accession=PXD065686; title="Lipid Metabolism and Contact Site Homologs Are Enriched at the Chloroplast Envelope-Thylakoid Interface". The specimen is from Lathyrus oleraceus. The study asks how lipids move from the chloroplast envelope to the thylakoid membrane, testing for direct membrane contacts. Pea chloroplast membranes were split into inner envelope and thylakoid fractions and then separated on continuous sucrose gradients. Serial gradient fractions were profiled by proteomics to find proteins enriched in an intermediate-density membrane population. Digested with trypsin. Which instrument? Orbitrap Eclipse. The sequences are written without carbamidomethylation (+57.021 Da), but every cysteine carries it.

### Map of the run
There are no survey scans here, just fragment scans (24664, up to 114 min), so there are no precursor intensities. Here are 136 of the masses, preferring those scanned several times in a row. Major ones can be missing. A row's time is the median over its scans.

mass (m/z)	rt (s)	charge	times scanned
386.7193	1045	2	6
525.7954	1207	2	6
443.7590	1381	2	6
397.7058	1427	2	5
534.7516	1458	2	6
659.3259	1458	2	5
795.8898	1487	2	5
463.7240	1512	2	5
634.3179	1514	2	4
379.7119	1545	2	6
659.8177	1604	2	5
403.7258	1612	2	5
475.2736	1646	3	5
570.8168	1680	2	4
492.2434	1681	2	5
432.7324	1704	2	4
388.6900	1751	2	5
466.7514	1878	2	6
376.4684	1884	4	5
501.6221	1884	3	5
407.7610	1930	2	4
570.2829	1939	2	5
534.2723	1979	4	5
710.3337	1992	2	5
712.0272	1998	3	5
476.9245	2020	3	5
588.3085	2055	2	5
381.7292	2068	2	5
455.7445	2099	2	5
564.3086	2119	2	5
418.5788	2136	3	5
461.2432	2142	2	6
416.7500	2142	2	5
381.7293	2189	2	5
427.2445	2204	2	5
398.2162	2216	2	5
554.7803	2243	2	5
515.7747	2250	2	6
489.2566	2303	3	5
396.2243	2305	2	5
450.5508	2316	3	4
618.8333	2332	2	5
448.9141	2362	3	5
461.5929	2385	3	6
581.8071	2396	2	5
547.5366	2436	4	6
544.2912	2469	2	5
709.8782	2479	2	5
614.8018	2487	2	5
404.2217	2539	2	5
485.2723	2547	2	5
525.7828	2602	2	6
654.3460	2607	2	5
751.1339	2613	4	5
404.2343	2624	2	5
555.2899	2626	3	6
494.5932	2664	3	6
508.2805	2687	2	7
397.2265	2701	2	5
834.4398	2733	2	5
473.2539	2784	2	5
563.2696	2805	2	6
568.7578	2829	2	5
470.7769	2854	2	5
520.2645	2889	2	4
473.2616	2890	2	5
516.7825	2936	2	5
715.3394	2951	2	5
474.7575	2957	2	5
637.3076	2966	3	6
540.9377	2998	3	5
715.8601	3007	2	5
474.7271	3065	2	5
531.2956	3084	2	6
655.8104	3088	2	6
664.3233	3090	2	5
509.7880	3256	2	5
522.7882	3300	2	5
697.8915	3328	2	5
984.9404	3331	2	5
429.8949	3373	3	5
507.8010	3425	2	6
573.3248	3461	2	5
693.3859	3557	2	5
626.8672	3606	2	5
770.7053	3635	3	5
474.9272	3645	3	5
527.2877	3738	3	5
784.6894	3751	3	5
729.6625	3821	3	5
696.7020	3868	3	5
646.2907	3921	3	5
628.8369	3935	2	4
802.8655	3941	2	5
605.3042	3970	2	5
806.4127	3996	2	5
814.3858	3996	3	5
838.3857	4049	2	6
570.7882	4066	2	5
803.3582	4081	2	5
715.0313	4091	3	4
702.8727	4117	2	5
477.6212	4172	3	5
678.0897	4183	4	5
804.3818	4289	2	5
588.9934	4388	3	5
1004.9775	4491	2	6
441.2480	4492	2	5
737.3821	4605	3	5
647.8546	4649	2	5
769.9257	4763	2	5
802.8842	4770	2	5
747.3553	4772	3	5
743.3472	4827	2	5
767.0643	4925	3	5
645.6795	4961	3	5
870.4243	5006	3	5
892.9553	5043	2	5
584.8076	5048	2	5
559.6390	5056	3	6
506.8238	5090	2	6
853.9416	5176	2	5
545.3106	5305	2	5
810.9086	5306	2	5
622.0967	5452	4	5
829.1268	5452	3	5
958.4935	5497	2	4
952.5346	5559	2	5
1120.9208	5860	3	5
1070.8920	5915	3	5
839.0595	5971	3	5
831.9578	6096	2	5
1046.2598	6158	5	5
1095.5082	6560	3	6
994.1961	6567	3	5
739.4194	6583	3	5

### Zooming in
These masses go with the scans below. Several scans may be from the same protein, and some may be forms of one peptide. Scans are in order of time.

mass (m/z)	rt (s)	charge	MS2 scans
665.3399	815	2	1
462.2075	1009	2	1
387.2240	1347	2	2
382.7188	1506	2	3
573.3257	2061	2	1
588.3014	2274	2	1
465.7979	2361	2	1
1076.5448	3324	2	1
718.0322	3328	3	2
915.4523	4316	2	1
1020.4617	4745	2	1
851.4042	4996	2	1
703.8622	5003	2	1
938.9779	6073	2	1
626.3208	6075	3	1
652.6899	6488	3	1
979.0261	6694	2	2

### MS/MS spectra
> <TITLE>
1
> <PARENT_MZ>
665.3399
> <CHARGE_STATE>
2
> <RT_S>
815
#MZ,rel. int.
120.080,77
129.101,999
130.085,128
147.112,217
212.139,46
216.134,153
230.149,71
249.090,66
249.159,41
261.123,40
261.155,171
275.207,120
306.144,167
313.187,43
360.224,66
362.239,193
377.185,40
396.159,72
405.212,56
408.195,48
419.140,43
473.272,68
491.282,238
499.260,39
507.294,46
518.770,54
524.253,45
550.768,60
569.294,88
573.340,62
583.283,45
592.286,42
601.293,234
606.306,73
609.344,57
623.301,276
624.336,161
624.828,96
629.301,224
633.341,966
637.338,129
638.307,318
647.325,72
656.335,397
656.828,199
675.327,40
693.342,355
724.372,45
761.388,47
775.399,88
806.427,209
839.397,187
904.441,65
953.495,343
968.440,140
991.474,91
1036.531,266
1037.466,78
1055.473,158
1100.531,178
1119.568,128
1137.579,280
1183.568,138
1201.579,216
Annotation:
129.101,y1-H2O
633.341,precursor-CH4SO++
656.335,precursor-H2O++
693.342,y6
953.495,y8
1137.579,y10-CH4SO
1036.531,y9-CH4SO
491.282,y4
601.293,y10++
147.112,y1
1201.579,y10
806.427,y7
656.828,precursor-NH3++
362.239,y3
839.397,b7
1100.531,y9
1055.473,b9
216.134,internal SK
968.440,b8
1183.568,b10
637.338,b5
130.085,y1-NH3
1119.568,b10-CH4SO
275.207,y2
991.474,b9-CH4SO
569.294,y10-CH4SO++
775.399,b7-CH4SO
1037.466,b9-H2O
120.080,Imm-F
606.306,y5
396.159,internal TM(+15.99)F
230.149,b2
473.272,y4-H2O
249.090,internal TM(+15.99)
904.441,b8-CH4SO
573.340,b5-CH4SO
550.768,y9++
609.344,a5
518.770,y9-CH4SO++
408.195,internal M(+15.99)FI
212.139,b2-H2O
583.283,b10-H2O++
524.253,b4
724.372,b6
313.187,b3-CH4SO
419.140,internal SDES
592.286,b10++
675.327,y6-H2O
377.185,b3
Likeliest peptide: KTM(+15.99)FISDESKK 0.99

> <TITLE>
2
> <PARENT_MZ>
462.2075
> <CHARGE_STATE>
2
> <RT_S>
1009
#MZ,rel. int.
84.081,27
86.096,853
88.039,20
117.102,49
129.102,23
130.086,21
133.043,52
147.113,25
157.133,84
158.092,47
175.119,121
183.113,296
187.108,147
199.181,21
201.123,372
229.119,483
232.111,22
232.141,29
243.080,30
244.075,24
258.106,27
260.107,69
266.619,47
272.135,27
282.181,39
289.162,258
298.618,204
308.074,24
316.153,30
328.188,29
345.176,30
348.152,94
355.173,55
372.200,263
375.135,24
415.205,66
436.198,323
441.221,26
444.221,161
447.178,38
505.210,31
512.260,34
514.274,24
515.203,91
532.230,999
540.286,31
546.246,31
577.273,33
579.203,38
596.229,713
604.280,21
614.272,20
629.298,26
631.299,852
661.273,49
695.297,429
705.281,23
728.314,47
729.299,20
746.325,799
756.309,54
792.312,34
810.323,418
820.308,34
Annotation:
532.230,y5-CH4SO
86.096,Imm-L/I
631.299,y6-CH4SO
746.325,y7-CH4SO
596.229,y5
229.119,b2
695.297,y6
810.323,y7
201.123,a2
436.198,y4
372.200,y4-CH4SO
289.162,y3
298.618,y5++
175.119,y1
348.152,y6++
260.107,internal VC
133.043,Imm-C(cam)
158.092,y1-NH3
266.619,y5-CH4SO++
579.203,y5-NH3
792.312,y7-H2O
316.153,y6-CH4SO++
232.141,y2
328.188,b3
272.135,y3-NH3
308.074,internal CM(+15.99)
375.135,internal DVC
232.111,internal VC-CO
88.039,Imm-D
Likeliest peptide: LDVCM(+15.99)GGR 0.99

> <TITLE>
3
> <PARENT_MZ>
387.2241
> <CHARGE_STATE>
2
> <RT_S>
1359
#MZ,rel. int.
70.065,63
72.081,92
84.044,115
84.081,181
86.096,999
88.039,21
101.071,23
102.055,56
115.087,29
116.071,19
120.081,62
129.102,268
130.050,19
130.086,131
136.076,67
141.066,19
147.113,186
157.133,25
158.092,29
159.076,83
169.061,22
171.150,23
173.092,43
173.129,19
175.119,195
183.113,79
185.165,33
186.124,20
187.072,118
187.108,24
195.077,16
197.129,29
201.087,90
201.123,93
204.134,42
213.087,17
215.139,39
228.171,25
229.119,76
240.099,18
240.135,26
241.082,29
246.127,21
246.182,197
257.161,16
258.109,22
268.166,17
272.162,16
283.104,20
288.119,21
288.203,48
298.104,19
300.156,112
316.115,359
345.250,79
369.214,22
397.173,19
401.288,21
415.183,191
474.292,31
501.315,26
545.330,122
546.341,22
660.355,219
Annotation:
86.096,Imm-L/I
316.115,internal DAE
129.102,y1-H2O
660.355,y6
246.182,y2
415.183,internal DAEV
147.113,y1
84.081,Imm-K-NH3
130.086,y1-NH3
545.330,y5
187.072,internal DA
84.044,Imm-E-H2O
300.156,b3
201.123,a2
72.081,Imm-V
201.087,internal AE
159.076,internal DA-CO
345.250,y3
229.119,b2
102.055,Imm-E
173.092,internal AE-CO
474.292,y4
228.171,y2-H2O
88.039,Imm-D
298.104,internal DAE-H2O
272.162,a3
Likeliest peptide: IDAEVVK 0.99

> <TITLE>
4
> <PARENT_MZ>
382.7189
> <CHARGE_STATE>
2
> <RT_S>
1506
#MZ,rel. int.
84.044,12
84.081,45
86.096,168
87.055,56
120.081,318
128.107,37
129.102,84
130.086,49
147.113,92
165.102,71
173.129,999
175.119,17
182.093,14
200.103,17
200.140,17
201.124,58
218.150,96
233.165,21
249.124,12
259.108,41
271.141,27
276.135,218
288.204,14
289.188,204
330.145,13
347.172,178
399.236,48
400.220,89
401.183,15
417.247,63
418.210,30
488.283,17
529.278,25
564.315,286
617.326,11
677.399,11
Annotation:
173.129,a2
120.081,Imm-F
564.315,y5
276.135,internal FQ
289.188,y3
347.172,internal FQA
86.096,Imm-L/I
218.150,y2
147.113,y1
400.220,y4-NH3
129.102,y1-H2O
417.247,y4
201.124,b2
130.086,y1-NH3
399.236,y4-H2O
84.081,Imm-K-NH3
418.210,internal FQAA
271.141,internal QAA
529.278,b5-H2O
200.103,internal QA
200.140,y2-H2O
84.044,Imm-Q-NH3
677.399,y6
Likeliest peptide: SLFQAAK 0.99

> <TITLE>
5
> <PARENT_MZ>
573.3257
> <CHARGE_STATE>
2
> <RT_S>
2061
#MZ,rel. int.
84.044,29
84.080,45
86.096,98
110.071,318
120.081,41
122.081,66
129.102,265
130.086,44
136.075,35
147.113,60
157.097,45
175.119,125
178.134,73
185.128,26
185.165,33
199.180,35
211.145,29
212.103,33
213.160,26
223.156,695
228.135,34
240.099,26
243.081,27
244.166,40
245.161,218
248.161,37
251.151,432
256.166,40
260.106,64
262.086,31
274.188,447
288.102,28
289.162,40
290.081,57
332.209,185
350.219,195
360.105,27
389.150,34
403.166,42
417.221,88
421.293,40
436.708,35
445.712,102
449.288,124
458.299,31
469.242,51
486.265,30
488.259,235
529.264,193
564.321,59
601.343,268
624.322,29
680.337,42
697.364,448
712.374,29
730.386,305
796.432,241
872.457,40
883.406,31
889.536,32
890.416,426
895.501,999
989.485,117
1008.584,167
Annotation:
895.501,y8
223.156,a2
697.364,y6
274.188,y2
251.151,b2
110.071,Imm-H
796.432,y7
350.219,b3
332.209,b3-H2O
1008.584,y9
175.119,y1
449.288,b4
86.096,Imm-L/I
564.321,precursor-H2O++
469.242,y4-NH3
680.337,y6-NH3
421.293,a4
872.457,b8
185.165,internal IV-CO
212.103,internal PN
486.265,y4
213.160,internal IV
Likeliest peptide: HIVVPNPDVR 0.99
Apparently also in the isolation window: GVVCELAQNR (2+, m/z 573.29): b2 157.097, b3 256.166, y2 289.162, y3 417.221, y4 488.259, y5 601.343, y6 730.386, y7 890.416, y8 989.485

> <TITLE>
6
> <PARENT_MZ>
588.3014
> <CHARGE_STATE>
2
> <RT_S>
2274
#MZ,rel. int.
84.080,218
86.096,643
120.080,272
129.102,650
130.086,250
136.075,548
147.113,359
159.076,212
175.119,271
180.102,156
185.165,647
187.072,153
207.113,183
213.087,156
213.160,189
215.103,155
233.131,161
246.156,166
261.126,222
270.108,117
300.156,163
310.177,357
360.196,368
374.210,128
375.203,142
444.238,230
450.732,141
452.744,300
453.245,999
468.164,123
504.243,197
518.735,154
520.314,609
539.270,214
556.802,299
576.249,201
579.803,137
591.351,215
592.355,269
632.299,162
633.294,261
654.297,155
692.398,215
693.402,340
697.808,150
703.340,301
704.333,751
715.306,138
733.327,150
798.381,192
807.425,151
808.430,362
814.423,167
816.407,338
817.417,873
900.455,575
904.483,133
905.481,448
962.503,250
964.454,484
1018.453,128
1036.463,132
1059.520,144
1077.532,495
Annotation:
129.102,y1-H2O
86.096,Imm-L/I
520.314,y4
136.075,Imm-Y
147.113,y1
310.177,y2
452.744,y8++
130.086,y1-NH3
84.080,Imm-K-NH3
591.351,y5
692.398,y6
215.103,b2
807.425,y7
904.483,y8
374.210,internal PLY
270.108,internal N(+0.98)GP
Likeliest peptide: VN(+0.98)GPDTAPLYK 0.99

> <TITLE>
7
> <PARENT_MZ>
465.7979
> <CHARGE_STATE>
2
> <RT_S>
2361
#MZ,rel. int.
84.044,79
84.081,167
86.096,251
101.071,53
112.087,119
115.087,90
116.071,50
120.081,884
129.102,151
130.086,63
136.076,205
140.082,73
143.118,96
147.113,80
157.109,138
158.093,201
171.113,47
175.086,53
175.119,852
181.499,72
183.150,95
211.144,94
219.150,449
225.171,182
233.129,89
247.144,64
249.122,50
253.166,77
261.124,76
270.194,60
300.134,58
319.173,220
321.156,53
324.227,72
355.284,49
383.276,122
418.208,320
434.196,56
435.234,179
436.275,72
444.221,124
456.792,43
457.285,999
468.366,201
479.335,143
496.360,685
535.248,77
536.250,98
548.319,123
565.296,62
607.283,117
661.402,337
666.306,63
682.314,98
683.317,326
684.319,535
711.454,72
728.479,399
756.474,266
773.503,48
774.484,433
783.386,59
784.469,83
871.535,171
Annotation:
457.285,precursor-NH3++
175.119,y1
496.360,b4
774.484,y6
728.479,a6
661.402,y5
418.208,y3-NH3
756.474,b6
86.096,Imm-L/I
136.076,Imm-Y
158.093,y1-NH3
468.366,a4
435.234,y3
479.335,b4-NH3
157.109,y1-H2O
548.319,y4
383.276,b3
112.087,Imm-R-NH3
183.150,internal LP-CO
211.144,internal LP
233.129,internal PY-CO
253.166,b2-NH3
261.124,internal PY
324.227,internal LLP
270.194,b2
321.156,y2-NH3
355.284,a3
456.792,precursor-H2O++
Likeliest peptide: RLLLPYR 0.99
Apparently also in the isolation window: FVFTDGSR (2+, m/z 464.73): b2 247.144, y3 319.173, y4 434.196, y5 535.248, y6 682.314

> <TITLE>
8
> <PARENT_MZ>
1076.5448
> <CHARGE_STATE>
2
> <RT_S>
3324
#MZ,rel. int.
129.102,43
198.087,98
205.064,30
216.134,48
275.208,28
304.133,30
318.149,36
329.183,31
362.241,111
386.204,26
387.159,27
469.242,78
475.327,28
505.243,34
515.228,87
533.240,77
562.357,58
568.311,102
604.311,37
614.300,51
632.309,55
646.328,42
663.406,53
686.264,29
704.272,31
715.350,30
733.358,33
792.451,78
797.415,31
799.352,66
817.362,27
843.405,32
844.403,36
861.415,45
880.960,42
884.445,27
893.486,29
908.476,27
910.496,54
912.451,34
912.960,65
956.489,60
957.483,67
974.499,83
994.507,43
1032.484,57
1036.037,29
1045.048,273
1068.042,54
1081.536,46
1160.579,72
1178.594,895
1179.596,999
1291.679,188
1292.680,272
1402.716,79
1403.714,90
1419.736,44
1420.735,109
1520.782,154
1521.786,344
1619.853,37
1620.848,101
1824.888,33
Annotation:
1179.596,y11 13C
1178.594,y11
1292.680,y12 13C
1291.679,y12
1520.782,y14
362.241,y3
568.311,b7-CH4SO
198.087,b3-H2O
1403.714,y13-NH3 13C
515.228,b6-H2O
974.499,b10
1402.716,y13-NH3
792.451,y7
469.242,b6-CH4SO
533.240,b6
1160.579,y11-H2O
912.960,y17++ 13C
956.489,b10-H2O
562.357,y5
632.309,b7
910.496,b10-CH4SO
1068.042,precursor-NH3++
663.406,y6
614.300,b7-H2O
216.134,internal SK
1081.536,y10
861.415,b9
1419.736,y13
129.102,y1-H2O
994.507,y9
1619.853,y15
604.311,a7
318.149,internal LGM(+15.99)
505.243,a6
912.451,y17++
733.358,b8
843.405,b9-H2O
329.183,b4
797.415,b9-CH4SO
304.133,internal GM(+15.99)V
205.064,internal GM(+15.99)
715.350,b8-H2O
275.208,y2
475.327,y4
386.204,b5
Likeliest peptide: GSALGM(+15.99)VTQLPSSDETSISKK 0.99

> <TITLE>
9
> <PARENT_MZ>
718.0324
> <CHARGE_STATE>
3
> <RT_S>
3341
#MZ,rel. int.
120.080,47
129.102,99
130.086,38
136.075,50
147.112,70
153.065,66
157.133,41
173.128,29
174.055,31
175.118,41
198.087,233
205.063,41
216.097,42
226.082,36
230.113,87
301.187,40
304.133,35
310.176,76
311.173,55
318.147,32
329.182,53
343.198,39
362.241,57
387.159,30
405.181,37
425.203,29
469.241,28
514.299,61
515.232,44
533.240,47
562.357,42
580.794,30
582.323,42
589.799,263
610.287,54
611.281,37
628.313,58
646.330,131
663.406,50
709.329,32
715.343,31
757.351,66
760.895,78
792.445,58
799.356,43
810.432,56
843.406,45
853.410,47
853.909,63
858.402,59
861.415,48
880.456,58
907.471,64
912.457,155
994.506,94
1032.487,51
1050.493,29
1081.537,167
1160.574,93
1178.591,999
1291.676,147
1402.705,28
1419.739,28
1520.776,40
Same neutral mass as scan 8, at another charge and at about the same time. Shared peaks include that scan's y7, y9, y10, y11, y12, y13, y14 and y17++.
Annotation:
1178.591,y11
589.799,y11++
198.087,b3-H2O
1081.537,y10
912.457,y17++
1291.676,y12
129.102,y1-H2O
994.506,y9
1160.574,y11-H2O
230.113,internal TQ
760.895,y14++
147.112,y1
907.471,y8
792.445,y7
880.456,y17-CH4SO++
362.241,y3
810.432,y15++
311.173,b4-H2O
329.182,b4
663.406,y6
861.415,b9
533.240,b6
843.406,b9-H2O
515.232,b6-H2O
216.097,b3
562.357,y5
205.063,internal GM(+15.99)
1520.776,y14
301.187,a4
343.198,internal TQL
130.086,y1-NH3
405.181,internal GM(+15.99)VT
304.133,internal GM(+15.99)V
318.147,internal LGM(+15.99)
715.343,b8-H2O
580.794,y11-H2O++
1402.705,y13-NH3
1419.739,y13
469.241,b6-CH4SO
Likeliest peptide: GSALGM(+15.99)VTQLPSSDETSISKK 0.99

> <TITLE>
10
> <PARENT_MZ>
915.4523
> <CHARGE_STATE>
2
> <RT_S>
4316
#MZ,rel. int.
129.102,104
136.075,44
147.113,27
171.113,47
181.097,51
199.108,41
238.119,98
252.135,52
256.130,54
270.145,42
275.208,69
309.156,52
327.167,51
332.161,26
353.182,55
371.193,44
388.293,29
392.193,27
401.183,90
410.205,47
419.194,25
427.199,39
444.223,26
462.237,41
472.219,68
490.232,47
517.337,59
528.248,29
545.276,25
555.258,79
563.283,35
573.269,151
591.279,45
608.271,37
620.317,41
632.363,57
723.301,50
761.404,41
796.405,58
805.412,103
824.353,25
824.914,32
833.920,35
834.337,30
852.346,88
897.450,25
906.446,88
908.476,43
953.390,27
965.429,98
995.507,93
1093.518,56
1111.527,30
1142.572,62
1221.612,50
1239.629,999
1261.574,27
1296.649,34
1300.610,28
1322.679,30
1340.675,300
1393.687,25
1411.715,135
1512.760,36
Annotation:
1239.629,y10
1340.675,y11
573.269,b6-H2O
1411.715,y12
129.102,y1-H2O
805.412,y14++
238.119,internal GPT-H2O
995.507,y8
401.183,b4-H2O
906.446,precursor-H2O++
275.208,y2
472.219,b5-H2O
1142.572,y9
517.337,y4
796.405,y14-H2O++
632.363,y5
256.130,internal GPT
252.135,internal PTA-H2O
181.097,internal PT-H2O
327.167,internal GPTA
723.301,internal PFSFED
1221.612,y10-H2O
490.232,b5
171.113,internal PT-CO
591.279,b6
371.193,internal PTAT
136.075,Imm-Y
908.476,y7
270.145,internal PTA
620.317,y10++
462.237,a5
199.108,internal PT
761.404,y6
608.271,internal PFSFE
1512.760,y13
833.920,y15++
563.283,y9-NH3++
824.914,y15-H2O++
388.293,y3
147.113,y1
332.161,internal PFS
419.194,b4
Likeliest peptide: YGPTATPFSFEDEIKK 0.99

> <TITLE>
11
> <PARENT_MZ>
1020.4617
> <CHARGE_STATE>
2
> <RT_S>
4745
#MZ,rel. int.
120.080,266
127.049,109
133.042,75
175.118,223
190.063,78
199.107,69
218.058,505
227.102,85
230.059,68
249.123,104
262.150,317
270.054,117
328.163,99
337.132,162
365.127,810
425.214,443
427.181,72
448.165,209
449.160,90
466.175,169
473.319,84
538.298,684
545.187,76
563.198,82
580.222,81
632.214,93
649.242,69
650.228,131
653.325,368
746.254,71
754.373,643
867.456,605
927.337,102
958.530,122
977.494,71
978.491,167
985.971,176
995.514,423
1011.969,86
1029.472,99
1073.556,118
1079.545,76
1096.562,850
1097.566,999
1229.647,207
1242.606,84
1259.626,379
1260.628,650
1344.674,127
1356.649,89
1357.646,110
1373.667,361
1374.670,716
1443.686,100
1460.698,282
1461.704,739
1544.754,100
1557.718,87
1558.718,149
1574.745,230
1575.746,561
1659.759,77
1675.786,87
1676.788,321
Annotation:
1097.566,y9 13C
1096.562,y9
365.127,b3
538.298,y4
754.373,y6
867.456,y7
218.058,b2
425.214,y3
995.514,y8
1259.626,y10
653.325,y5
1373.667,y11
262.150,y2
1460.698,y12
120.080,Imm-F
1574.745,y13
175.118,y1
448.165,b4-H2O
466.175,b4
978.491,y8-NH3
337.132,a3
1558.718,y13-NH3 13C
650.228,b6-NH3
1357.646,y11-NH3 13C
249.123,internal FT
927.337,b8-NH3
1443.686,y12-NH3
1356.649,y11-NH3
1557.718,y13-NH3
1675.786,y14
1242.606,y10-NH3
580.222,b5
190.063,a2
1079.545,y9-NH3
133.042,a1
649.242,b6-H2O
Likeliest peptide: CGFTNSNYTQLTDLYSR 0.99

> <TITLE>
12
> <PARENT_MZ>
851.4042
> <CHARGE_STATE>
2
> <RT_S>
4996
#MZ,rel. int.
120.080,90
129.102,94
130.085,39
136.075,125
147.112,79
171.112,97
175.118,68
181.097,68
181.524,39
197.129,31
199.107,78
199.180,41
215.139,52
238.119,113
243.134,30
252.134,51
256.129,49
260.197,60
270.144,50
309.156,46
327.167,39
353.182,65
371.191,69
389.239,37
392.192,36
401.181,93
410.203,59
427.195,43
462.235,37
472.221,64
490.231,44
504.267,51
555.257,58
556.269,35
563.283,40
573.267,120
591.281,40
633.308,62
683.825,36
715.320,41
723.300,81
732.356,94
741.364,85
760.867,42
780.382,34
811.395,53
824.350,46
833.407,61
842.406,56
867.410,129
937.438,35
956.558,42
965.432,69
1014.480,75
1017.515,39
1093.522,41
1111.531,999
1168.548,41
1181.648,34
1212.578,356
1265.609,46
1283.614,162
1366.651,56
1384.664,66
Against scan 10, the neutral mass is about 128.10 Da lighter. Shared peaks include scan 10's b5, b6 and y1. Shifted by that mass: that scan's y3 to 260.197 (y2 here), y4 to 389.239 (y3 here), y5 to 504.267 (y4 here), y6 to 633.308 (y5 here), y7 to 780.382 (y6 here).
Annotation:
1111.531,y9
1212.578,y10
1283.614,y11
867.410,y7
136.075,Imm-Y
573.267,b6-H2O
238.119,internal GPT-H2O
171.112,internal PT-CO
129.102,y1-H2O
732.356,y13-H2O++
401.181,b4-H2O
120.080,Imm-F
741.364,y13++
723.300,internal PFSFED
147.112,y1
199.107,internal PT
1014.480,y8
371.191,internal PTAT
181.097,internal PT-H2O
1384.664,y12
472.221,b5-H2O
633.308,y5
260.197,y2
842.406,precursor-H2O++
1366.651,y12-H2O
215.139,internal EI-CO
252.134,internal PTA-H2O
504.267,y4
270.144,internal PTA
256.129,internal GPT
1265.609,y11-H2O
490.231,b5
760.867,y14-H2O++
1093.522,y9-H2O
591.281,b6
563.283,a6
327.167,internal GPTA
130.085,y1-NH3
389.239,y3
462.235,a5
683.825,y12-H2O++
556.269,y9++
780.382,y6
243.134,internal EI
Likeliest peptide: YGPTATPFSFEDEIK 0.99

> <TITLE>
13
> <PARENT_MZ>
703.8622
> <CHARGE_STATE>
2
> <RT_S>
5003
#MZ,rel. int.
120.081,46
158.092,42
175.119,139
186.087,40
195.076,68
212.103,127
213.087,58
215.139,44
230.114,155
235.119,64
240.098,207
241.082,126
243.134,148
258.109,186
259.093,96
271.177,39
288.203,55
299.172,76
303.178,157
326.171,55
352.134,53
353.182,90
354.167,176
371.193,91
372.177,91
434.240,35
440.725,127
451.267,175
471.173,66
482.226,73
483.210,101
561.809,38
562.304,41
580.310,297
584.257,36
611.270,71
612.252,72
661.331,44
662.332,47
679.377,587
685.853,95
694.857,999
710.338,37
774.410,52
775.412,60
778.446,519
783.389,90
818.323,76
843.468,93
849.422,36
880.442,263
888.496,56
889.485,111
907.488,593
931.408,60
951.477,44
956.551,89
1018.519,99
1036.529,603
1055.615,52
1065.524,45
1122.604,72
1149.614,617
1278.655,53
Annotation:
694.857,precursor-H2O++
1149.614,y9
1036.529,y8
907.488,y7
679.377,y5
778.446,y6
580.310,y4
240.098,b2-H2O
258.109,b2
354.167,b3-NH3
451.267,y3
230.114,a2
243.134,internal EL
175.119,y1
241.082,b2-NH3
889.485,y7-H2O
483.210,b4-NH3
1018.519,y8-H2O
259.093,internal EE
372.177,internal ELE
371.193,b3
353.182,b3-H2O
482.226,b4-H2O
612.252,b5-NH3
611.270,b5-H2O
288.203,y2
1278.655,y10
215.139,internal EL-CO
158.092,y1-NH3
562.304,y4-H2O
271.177,y2-NH3
710.338,b6-H2O
434.240,y3-NH3
Likeliest peptide: QELEEVVEYLR 0.99
Apparently also in the isolation window: ISM(+15.99)PEEDLLNAPGETYSVK (3+, m/z 703.67): y7 783.389, b7 818.323, y8 880.442, b8 931.408, y9 951.477, y10 1065.524

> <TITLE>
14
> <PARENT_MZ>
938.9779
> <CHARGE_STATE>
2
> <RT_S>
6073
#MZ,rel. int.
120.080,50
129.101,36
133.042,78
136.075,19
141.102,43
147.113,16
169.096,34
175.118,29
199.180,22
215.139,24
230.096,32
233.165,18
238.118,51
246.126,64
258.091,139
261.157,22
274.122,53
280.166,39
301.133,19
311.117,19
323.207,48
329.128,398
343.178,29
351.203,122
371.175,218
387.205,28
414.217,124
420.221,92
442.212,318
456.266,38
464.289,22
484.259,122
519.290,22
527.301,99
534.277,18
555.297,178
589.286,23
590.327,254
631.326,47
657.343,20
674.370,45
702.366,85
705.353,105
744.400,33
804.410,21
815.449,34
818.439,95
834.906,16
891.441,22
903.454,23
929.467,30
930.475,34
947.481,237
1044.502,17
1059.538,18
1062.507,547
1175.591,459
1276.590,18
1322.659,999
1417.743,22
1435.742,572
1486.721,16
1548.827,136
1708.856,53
Annotation:
1322.659,y12
1435.742,y13
1062.507,y10
1175.591,y11
329.128,b3
442.212,b4
590.327,y6
947.481,y9
371.175,internal PCI
555.297,b5
258.091,internal PC
1548.827,y14
414.217,a4
484.259,internal PCII
705.353,y7
527.301,a5
818.439,y8
420.221,y4
702.366,b6
133.042,Imm-C(cam)
246.126,internal CI-CO
1708.856,y15
274.122,internal CI
120.080,Imm-F
631.326,internal PCIIF
674.370,a6
141.102,a2
930.475,b8
169.096,b2
815.449,b7
230.096,internal PC-CO
929.467,y9-H2O
175.118,y1
387.205,internal CII
903.454,y16++
519.290,y5
1417.743,y13-H2O
301.133,a3
311.117,b3-H2O
534.277,internal CIIF
1044.502,y10-H2O
Likeliest peptide: APCIIFIDEIDAVGSTR 0.99

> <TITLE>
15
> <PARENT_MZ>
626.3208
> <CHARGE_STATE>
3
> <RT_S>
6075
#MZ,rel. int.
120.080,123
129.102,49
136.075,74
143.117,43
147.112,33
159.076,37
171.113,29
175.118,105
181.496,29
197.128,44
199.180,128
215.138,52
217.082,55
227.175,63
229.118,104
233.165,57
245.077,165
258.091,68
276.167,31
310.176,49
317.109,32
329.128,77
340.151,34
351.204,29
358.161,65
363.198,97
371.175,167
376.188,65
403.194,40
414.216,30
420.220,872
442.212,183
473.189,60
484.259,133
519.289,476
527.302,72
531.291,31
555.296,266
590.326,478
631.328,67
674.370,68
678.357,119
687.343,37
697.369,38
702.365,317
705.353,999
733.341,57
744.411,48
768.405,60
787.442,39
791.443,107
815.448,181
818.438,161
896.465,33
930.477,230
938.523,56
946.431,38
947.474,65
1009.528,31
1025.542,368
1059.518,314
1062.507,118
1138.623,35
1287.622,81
The same neutral mass as scan 14, at another charge and at about the same time. The peaks in common include scan 14's y1, y4, y5, y6, y7, y8, y9 and y10.
Annotation:
705.353,y7
420.220,y4
590.326,y6
519.289,y5
702.365,b6
1059.518,b9
555.296,b5
930.477,b8
442.212,b4
815.448,b7
371.175,internal PCI
245.077,internal DE
818.438,y8
484.259,internal PCII
199.180,internal II-CO
120.080,Imm-F
1062.507,y10
175.118,y1
229.118,internal ID
363.198,y3
1287.622,b11
329.128,b3
527.302,a5
258.091,internal PC
674.370,a6
631.328,internal PCIIF
376.188,internal FID
947.474,y9
358.161,internal IDE
227.175,internal II
473.189,internal DEID
217.082,internal DE-CO
744.411,internal PCIIFI
143.117,internal AV-CO
403.194,y4-NH3
687.343,y7-H2O
340.151,internal IDE-H2O
276.167,y2
414.216,a4
171.113,internal AV
Likeliest peptide: APCIIFIDEIDAVGSTR 0.99

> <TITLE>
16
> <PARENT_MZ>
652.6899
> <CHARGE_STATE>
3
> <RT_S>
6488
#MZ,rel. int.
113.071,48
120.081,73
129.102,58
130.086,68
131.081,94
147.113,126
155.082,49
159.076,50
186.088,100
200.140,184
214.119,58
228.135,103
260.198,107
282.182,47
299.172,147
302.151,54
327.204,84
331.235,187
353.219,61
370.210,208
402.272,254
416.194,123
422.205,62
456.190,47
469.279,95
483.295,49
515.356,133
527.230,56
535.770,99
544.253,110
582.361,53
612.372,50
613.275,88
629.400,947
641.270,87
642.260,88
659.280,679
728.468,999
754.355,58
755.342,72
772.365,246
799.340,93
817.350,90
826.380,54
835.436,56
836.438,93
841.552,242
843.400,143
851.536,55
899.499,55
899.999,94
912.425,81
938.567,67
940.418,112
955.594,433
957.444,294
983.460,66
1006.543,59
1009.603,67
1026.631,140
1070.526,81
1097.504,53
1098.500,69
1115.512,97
Annotation:
728.468,y7
629.400,y6
955.594,y9
402.272,y4
841.552,y8
370.210,internal NIAA
331.235,y3
299.172,internal LAN
1026.631,y10
515.356,y5
147.113,y1
416.194,internal PGFN
544.253,internal PGFNGA
260.198,y2
228.135,a3
186.088,internal AN
1115.512,b12
131.081,a2
899.999,y18++ 13C
799.340,b9-H2O
817.350,b9
613.275,b7-H2O
327.204,internal NLV
912.425,b10-H2O
120.081,Imm-F
1098.500,b12-H2O 13C
130.086,y1-NH3
1009.603,y10-NH3
938.567,y9-NH3
983.460,b11-H2O
214.119,internal VN
129.102,y1-H2O
899.499,y18++
302.151,internal PGF
1097.504,b12-H2O
612.372,y6-NH3
159.076,b2
155.082,internal PG
Likeliest peptide: GTPGFNGADLANLVNIAAIK 0.99

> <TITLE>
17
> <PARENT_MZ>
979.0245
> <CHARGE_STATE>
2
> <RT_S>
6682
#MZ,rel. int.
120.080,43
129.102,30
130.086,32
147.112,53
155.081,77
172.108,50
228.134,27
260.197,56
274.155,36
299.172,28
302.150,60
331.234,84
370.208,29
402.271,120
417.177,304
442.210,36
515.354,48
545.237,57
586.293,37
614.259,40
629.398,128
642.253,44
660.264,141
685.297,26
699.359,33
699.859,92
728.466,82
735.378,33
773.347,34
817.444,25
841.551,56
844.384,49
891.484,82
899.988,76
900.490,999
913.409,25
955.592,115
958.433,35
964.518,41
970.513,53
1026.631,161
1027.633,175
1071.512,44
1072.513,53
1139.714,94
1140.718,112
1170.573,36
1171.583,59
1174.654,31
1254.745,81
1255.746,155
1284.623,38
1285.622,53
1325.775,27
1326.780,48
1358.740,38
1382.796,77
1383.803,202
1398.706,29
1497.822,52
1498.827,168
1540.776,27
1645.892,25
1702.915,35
Against scan 16, this peptide measures about 0.99 Da heavier. Shared peaks include scan 16's y3, y4, y5, y6, y7, y8, y9 and y10. Moved by the same mass, divided by the ion's charge: scan 16's y18++ to 899.988.
Annotation:
417.177,internal PGFN(+0.98)
1027.633,y10 13C
1026.631,y10
629.398,y6
402.271,y4
955.592,y9
1140.718,y11 13C
1139.714,y11
331.234,y3
728.466,y7
1254.745,y12
1382.796,y14
899.988,y18++
302.150,internal PGF
545.237,internal PGFN(+0.98)GA
260.197,y2
841.551,y8
970.513,precursor-NH3++
147.112,y1
1497.822,y15
515.354,y5
120.080,Imm-F
614.259,b7-H2O
442.210,b5-H2O
130.086,y1-NH3
129.102,y1-H2O
370.208,internal NIAA
299.172,internal LAN
228.134,a3
1325.775,y13
685.297,b8-H2O
913.409,b10-H2O
Likeliest peptide: GTPGFN(+0.98)GADLANLVNIAAIK 0.98

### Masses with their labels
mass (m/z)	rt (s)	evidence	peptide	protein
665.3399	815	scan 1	KTM(+15.99)FISDESKK	ftsh11
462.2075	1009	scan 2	LDVCM(+15.99)GGR	ftsh11
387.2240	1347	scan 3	IDAEVVK	ftsh11
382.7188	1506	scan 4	SLFQAAK	ftsh11
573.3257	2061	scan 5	HIVVPNPDVR	ftsh11
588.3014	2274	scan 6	VN(+0.98)GPDTAPLYK	Glutathione peroxidase (A0A9D5B1M3)
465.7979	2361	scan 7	RLLLPYR	ftsh11
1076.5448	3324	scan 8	GSALGM(+15.99)VTQLPSSDETSISKK	ftsh11
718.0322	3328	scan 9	GSALGM(+15.99)VTQLPSSDETSISKK	ftsh11
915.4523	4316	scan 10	YGPTATPFSFEDEIKK	Glutathione peroxidase (A0A9D5B1M3)
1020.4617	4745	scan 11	CGFTNSNYTQLTDLYSR	Glutathione peroxidase (A0A9D5B1M3)
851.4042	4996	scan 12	YGPTATPFSFEDEIK	Glutathione peroxidase (A0A9D5B1M3)
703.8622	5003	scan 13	QELEEVVEYLR	ftsh11
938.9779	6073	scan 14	APCIIFIDEIDAVGSTR	ftsh11
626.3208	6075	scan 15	APCIIFIDEIDAVGSTR	ftsh11
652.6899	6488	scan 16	GTPGFNGADLANLVNIAAIK	ftsh11
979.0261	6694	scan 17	GTPGFN(+0.98)GADLANLVNIAAIK	ftsh11

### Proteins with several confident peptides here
- Scans 1, 2, 3, 4, 5, 7, 8, 9, 13, 14, 15, 16 and 17: 10 peptides of Ftsh-like protease (ftsh11, Q6A167). These scans cover residues 350-360, 423-429, 432-448, 500-509, 536-555, 583-593, 624-644, 650-657, 714-720 and 760-766 of its 786 residues.
- Scans 6, 10, 11 and 12: 4 peptides of Glutathione peroxidase (KIW84_032241, A0A9D5B1M3). These scans cover residues 44-60, 107-117 and 150-165 of its 170 residues.